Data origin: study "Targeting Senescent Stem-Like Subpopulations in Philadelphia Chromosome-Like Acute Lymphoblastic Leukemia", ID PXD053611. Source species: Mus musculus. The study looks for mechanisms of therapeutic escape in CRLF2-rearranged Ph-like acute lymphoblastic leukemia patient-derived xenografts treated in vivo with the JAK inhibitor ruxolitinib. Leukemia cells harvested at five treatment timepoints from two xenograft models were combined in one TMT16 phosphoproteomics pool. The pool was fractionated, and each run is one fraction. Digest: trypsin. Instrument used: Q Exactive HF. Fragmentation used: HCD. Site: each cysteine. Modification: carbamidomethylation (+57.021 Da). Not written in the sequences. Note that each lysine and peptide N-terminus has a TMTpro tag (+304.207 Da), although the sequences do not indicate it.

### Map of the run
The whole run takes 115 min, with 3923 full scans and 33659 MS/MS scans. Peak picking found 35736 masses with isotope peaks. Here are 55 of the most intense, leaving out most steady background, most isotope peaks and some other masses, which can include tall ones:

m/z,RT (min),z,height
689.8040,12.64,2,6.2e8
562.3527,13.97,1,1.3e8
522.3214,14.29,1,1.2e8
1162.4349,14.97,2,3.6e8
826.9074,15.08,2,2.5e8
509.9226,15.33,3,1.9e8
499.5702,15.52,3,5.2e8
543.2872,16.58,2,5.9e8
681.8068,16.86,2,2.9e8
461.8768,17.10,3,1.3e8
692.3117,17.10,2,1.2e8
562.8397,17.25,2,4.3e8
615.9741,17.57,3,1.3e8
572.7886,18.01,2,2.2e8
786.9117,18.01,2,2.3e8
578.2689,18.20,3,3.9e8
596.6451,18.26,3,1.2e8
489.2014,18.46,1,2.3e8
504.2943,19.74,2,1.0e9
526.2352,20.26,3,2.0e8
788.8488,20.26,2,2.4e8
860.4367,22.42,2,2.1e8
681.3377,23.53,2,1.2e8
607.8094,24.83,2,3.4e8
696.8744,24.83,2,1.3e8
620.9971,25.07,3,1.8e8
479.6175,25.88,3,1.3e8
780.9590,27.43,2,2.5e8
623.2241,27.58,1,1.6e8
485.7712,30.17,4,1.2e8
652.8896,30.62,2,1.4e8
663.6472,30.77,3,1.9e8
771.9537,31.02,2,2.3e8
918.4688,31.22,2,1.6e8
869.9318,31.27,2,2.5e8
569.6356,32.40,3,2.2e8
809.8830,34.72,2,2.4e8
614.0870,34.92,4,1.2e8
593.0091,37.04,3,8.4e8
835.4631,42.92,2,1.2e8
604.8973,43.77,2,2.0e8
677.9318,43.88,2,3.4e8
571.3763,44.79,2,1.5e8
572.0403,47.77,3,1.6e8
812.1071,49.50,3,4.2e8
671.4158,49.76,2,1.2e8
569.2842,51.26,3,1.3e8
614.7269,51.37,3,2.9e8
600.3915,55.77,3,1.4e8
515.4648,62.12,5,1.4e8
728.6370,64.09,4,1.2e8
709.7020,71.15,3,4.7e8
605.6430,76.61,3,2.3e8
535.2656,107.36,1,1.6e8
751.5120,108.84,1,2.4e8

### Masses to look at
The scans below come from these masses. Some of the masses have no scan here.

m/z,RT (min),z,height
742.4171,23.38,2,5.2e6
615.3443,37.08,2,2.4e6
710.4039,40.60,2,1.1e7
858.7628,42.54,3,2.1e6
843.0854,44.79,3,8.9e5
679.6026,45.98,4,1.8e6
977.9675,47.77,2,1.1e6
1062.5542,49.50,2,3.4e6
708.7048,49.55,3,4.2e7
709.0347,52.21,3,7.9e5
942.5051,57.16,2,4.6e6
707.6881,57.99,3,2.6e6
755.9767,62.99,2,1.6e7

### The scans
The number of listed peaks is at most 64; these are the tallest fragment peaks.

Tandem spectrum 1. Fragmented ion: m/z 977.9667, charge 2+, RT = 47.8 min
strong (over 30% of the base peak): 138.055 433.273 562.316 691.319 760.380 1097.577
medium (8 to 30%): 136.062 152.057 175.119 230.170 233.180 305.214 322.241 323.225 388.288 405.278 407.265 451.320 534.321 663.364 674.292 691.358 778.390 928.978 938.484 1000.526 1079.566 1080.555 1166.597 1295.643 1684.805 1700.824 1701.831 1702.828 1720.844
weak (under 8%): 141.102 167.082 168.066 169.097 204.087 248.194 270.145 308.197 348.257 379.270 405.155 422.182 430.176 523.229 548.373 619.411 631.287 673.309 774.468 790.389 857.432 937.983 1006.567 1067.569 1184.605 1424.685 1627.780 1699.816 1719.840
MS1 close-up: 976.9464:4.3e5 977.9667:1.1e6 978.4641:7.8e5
Explained peaks: y10 (1097.577); b4-H3PO4 (760.380); y6 (691.319); b1 (433.273); b2 (562.316); whole tag (305.214); b3 (691.358); precursor-H3PO4++ (928.978); y6-NH3 (674.292); y12-H3PO4 (1295.643); a1 (405.278); y10-H2O (1079.566); y10-NH3 (1080.555); PPLV internal (407.265); y1 (175.119); y9 (1000.526); y11-H3PO4 (1166.597); a3 (663.364); a2 (534.321); y13-H3PO4 (1424.685); y7 (790.389); b7-H3PO4 (1067.569); b5-H3PO4 (857.432); y4 (523.229); PPL internal (308.197); y6-H2O (673.309); y3-NH3 (405.155); PAT internal (270.145); PA internal (169.097); PA-CO internal (141.102); y3 (422.182); PATC internal (430.176)
Interpretation: QEES[Phospho]PPLVPATCSR (confidence 0.99)

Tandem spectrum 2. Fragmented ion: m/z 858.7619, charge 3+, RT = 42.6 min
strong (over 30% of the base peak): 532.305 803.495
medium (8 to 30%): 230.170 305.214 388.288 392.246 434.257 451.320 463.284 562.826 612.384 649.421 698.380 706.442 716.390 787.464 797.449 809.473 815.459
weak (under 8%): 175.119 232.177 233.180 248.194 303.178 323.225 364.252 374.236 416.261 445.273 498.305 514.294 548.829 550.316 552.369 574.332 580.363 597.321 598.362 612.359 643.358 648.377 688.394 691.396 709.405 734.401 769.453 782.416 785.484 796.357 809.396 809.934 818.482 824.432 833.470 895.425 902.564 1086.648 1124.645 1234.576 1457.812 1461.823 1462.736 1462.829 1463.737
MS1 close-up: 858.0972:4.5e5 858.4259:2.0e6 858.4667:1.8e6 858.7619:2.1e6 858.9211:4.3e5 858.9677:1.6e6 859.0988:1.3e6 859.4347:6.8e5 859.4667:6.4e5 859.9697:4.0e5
Explained peaks: y1 (451.320); whole tag (305.214); b4++ (562.826); y3 (709.405); y2 (580.363); b3++ (498.305); b5++ (612.359); y4 (824.432); b4 (1124.645); y3-H2O (691.396)
Interpretation: KEEEVTS[Phospho]EEDEEK at M+1 (confidence 0.55); alternatively KEEEVT[Phospho]SEEDEEK at M+1 (confidence 0.35)
The fragments leave the site open.

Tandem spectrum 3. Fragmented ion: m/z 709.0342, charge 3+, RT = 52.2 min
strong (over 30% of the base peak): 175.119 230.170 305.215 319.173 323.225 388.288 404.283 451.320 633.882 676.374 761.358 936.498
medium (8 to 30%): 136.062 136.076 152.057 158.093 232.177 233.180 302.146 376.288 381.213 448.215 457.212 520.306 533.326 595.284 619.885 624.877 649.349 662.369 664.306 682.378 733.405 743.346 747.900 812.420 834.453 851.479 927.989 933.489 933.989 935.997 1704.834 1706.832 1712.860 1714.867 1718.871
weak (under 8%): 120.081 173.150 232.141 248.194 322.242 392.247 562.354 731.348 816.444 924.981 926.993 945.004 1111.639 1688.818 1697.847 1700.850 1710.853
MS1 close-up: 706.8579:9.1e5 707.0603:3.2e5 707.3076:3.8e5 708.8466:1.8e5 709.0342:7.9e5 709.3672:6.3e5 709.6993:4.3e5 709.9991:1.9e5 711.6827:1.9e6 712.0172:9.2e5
Explained peaks: y7-H2O (761.358); whole tag (305.215); y3 (319.173); b1 (404.283); precursor-H3PO4+++ (676.374); y1 (175.119); a1 (376.288); b3 (662.369); b2 (533.326); b4 (733.405); y5 (595.284); y1-NH3 (158.093); y3-NH3 (302.146); y12-H3PO4++ (812.420); b6-H3PO4++ (624.877); y11-H3PO4++ (747.900); y4 (448.215); y6-H2O (664.306); y2 (232.141); b5-H3PO4 (816.444); b12-H3PO4++ (926.993); imm F (120.081)
Interpretation: VEQ[Deamidated]AT[Phospho]KPSFESGR (confidence 0.80)

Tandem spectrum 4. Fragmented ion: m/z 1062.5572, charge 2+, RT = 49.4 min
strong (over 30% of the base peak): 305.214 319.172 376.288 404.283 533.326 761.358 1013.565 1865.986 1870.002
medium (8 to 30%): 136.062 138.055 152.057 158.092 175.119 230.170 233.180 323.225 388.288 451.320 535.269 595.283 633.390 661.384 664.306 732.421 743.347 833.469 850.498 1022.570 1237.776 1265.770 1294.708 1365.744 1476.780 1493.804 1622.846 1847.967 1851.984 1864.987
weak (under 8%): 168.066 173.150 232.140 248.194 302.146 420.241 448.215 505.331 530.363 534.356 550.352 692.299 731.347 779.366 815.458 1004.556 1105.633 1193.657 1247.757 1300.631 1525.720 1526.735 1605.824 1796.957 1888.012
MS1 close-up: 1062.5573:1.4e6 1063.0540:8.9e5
Explained peaks: y7-H3PO4 (761.358); whole tag (305.214); b1 (404.283); precursor-H3PO4++ (1013.565); y3 (319.172); a1 (376.288); b2 (533.326); b3 (661.384); y1 (175.119); y5 (595.283); b4 (732.421); y12-H3PO4 (1622.846); y1-NH3 (158.092); y9-H3PO4 (1294.708); b6++ (633.390); b6 (1265.770); y10-H3PO4 (1365.744); y11-H3PO4 (1493.804); b5 (833.469); a6 (1237.776); y6-H3PO4 (664.306); y2 (232.140); y3-NH3 (302.146); TK internal (534.356); b6-H2O (1247.757); y8-H3PO4 (1193.657); KP internal (530.363); b5-H2O (815.458); a2 (505.331); y4 (448.215)
Interpretation: VEQATKPS[Phospho]FESGR (confidence 0.99)

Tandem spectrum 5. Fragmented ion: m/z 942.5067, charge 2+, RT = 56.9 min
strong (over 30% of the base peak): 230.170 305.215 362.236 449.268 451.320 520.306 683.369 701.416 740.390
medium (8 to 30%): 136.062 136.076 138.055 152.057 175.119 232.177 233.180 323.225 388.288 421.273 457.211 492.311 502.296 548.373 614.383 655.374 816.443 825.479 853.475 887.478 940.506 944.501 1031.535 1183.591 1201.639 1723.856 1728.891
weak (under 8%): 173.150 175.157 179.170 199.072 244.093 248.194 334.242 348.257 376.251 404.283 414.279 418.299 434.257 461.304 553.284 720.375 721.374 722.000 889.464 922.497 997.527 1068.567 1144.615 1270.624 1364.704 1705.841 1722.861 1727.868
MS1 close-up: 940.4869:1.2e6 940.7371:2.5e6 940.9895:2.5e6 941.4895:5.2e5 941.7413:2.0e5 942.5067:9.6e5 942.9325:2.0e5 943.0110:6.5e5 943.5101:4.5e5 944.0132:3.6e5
Explained peaks: y1 (451.320); b3 (520.306); b5 (740.390); b2 (449.268); y3 (701.416); whole tag (305.215); b4 (683.369); b1 (362.236); a3 (492.311); b6 (853.475); a4 (655.374); b10 (1183.591); y2 (614.383); a6 (825.479); y7 (1031.535); y4 (816.443); a2 (421.273); y6 (944.501); y9 (1201.639); b3-H2O (502.296); imm Y (136.076); y5 (887.478); b7 (940.506); b9 (1068.567); y8 (1144.615); b11 (1270.624); b7-H2O (922.497); GAD internal (244.093); y10 (1364.704); b8 (997.527); a1 (334.242)
Interpretation: GSAYGLSGADSYK (confidence 0.99)

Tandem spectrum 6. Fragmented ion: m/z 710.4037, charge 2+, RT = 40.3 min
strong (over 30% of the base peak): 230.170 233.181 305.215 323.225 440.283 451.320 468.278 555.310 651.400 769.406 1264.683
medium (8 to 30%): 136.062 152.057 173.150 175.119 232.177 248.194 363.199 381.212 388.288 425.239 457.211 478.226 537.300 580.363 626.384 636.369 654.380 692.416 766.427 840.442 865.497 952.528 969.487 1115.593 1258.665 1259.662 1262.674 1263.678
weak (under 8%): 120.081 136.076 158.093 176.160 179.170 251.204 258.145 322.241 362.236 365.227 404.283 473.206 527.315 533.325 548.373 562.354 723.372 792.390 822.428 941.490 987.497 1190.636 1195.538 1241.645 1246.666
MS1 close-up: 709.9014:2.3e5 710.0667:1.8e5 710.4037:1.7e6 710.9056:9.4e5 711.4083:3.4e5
Explained peaks: y1 (451.320); b4 (769.406); b1 (468.278); y3 (651.400); whole tag (305.215); b2 (555.310); a1 (440.283); y4 (766.427); b6 (969.487); y2 (580.363); b5 (840.442); y6 (952.528); b3 (654.380); b2-H2O (537.300); y5 (865.497); b3-H2O (636.369); a3 (626.384); y2-H2O (562.354); a2 (527.315); a6 (941.490); imm Y (136.076); b5-H2O (822.428)
Interpretation: YSVDAEK (confidence 0.99)

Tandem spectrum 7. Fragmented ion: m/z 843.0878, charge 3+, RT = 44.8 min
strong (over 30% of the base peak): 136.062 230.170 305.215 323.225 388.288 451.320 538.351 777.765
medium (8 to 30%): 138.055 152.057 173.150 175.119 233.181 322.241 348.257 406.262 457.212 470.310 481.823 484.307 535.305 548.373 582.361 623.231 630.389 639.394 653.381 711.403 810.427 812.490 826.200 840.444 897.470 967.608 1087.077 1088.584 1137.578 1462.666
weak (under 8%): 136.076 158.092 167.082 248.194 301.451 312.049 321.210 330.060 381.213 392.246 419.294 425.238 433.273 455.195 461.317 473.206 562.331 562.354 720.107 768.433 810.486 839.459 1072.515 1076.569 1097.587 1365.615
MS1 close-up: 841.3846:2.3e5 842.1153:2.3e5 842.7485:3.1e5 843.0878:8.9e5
Explained peaks: whole tag (305.215); y1 (451.320); b3++ (484.307); y4 (840.444); precursor-H3PO4+++ (810.427); b2 (535.305); y10-H3PO4 (1462.666); b1 (406.262); b3 (967.608); y2 (582.361); y3 (711.403); y9-H3PO4 (1365.615)
Interpretation: TEKPPES[Phospho]DDEEMK (confidence 0.99)

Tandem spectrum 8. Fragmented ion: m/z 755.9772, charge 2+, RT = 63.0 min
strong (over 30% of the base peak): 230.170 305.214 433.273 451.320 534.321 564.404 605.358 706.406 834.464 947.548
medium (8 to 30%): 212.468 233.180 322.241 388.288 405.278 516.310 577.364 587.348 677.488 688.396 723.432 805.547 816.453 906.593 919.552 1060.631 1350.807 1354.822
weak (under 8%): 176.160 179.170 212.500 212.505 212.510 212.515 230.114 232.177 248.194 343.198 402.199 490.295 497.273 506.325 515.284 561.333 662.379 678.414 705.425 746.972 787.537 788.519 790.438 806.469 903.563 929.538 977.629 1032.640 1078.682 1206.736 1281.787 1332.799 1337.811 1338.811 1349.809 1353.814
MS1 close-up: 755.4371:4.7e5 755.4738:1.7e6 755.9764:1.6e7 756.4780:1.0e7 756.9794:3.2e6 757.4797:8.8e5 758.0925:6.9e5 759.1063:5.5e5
Explained peaks: y1 (451.320); b1 (433.273); b5 (834.464); y2 (564.404); b6 (947.548); b3 (605.358); b2 (534.321); whole tag (305.214); b4 (706.406); y3 (677.488); a1 (405.278); b5-H2O (816.453); b7 (1060.631); y5 (906.593); y4 (805.547); b4-H2O (688.396); b3-H2O (587.348); a3 (577.364); a6 (919.552); b2-H2O (516.310); a2 (506.325); a5 (806.469); y4-NH3 (788.519); y7 (1078.682); b6-H2O (929.538); y6 (977.629); TQ internal (230.114); precursor-H2O++ (746.972); TQL internal (343.198); a4 (678.414); y4-H2O (787.537); a7 (1032.640); TATQ internal (402.199)
Interpretation: QTATQLLK (confidence 0.99)

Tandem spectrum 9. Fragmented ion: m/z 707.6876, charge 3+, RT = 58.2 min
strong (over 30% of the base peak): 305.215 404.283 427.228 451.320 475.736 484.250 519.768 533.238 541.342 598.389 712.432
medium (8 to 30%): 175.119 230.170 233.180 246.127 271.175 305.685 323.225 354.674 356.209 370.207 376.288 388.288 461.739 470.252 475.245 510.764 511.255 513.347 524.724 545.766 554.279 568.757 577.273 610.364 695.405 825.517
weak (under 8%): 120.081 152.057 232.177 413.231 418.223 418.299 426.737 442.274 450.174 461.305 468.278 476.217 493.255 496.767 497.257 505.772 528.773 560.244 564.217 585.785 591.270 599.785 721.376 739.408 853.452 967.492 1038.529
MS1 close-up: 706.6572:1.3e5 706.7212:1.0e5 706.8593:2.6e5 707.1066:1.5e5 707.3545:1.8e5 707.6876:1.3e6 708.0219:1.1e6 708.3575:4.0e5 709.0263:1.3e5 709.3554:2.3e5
Explained peaks: b6-H3PO4++ (484.250); y1 (451.320); b7-H3PO4++ (519.768); b1 (404.283); y3 (712.432); y2 (598.389); whole tag (305.215); b2 (541.342); b5-H3PO4++ (427.228); b6++ (533.238); b4-H3PO4++ (370.207); b7++ (568.757); b3-H3PO4++ (305.685); a1 (376.288); y4 (825.517); b6-NH3++ (524.724); y3-NH3 (695.405); b3-H3PO4 (610.364); a2 (513.347); b2++ (271.175); b3++ (354.674); b4-H3PO4 (739.408); b8-H3PO4++ (599.785); imm F (120.081); b5++ (476.217); b7-NH3++ (560.244); b6-H3PO4 (967.492); b5-H3PO4 (853.452); b7-H3PO4 (1038.529)
Interpretation: VHS[Phospho]ENNACINFK (confidence 0.99)

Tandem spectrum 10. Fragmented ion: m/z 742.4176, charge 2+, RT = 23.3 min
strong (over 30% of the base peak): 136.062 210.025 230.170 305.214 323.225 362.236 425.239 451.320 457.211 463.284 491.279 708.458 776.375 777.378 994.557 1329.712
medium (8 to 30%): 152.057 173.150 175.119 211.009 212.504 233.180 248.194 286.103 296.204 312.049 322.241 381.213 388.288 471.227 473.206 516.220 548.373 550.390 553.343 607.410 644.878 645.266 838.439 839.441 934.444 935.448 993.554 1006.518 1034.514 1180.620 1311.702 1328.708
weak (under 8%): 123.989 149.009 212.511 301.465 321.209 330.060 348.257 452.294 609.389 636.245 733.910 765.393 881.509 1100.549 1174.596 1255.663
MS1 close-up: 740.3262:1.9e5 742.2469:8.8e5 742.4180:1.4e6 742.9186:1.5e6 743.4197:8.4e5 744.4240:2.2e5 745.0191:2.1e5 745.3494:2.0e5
Explained peaks: y1 (451.320); b2 (491.279); whole tag (305.214); y4 (708.458); b5 (776.375); a2 (463.284); b1 (362.236); y3 (607.410); y7 (993.554); y2 (550.390); b7 (934.444); P[Oxidation]GD internal (286.103); precursor-NH3++ (733.910)
Interpretation: GEP[Oxidation]GDTGVK (confidence 0.70)

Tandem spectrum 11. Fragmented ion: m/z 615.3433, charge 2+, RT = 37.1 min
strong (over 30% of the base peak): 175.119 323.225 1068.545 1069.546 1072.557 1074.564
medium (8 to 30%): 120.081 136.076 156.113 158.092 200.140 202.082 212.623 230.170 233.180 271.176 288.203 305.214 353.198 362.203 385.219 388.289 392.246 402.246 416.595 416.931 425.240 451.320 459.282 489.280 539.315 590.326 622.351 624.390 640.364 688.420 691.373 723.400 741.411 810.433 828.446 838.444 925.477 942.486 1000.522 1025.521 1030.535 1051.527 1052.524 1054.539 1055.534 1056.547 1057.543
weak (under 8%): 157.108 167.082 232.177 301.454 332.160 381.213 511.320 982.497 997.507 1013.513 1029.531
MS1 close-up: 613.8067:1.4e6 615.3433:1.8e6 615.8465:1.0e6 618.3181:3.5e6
Explained peaks: y1 (175.119); b1 (392.246); y1-NH3 (158.092); b6 (942.486); b3 (640.364); whole tag (305.214); b2 (539.315); y2 (288.203); y3-NH3 (385.219); b4-H2O (723.400); imm F (120.081); b5-H2O (810.433); y6 (691.373); y2-NH3 (271.176); b3-H2O (622.351); y5 (590.326); y7 (838.444); b4 (741.411); b5 (828.446); y4 (489.280); y3 (402.246); a2 (511.320); y1-H2O (157.108)
Interpretation: SFTTSNIR (confidence 0.99)

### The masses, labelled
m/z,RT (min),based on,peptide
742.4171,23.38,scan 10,GEP[Oxidation]GDTGVK (uncertain)
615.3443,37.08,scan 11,SFTTSNIR
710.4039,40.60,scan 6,YSVDAEK
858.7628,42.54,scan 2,KEEEVTS[Phospho]EEDEEK at M+1 (site uncertain)
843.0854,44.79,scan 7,TEKPPES[Phospho]DDEEMK
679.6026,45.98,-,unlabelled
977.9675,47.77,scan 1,QEES[Phospho]PPLVPATCSR
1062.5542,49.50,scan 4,VEQATKPS[Phospho]FESGR
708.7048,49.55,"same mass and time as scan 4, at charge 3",VEQATKPS[Phospho]FESGR
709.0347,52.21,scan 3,VEQ[Deamidated]AT[Phospho]KPSFESGR (uncertain)
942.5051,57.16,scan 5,GSAYGLSGADSYK
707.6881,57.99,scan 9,VHS[Phospho]ENNACINFK
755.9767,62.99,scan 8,QTATQLLK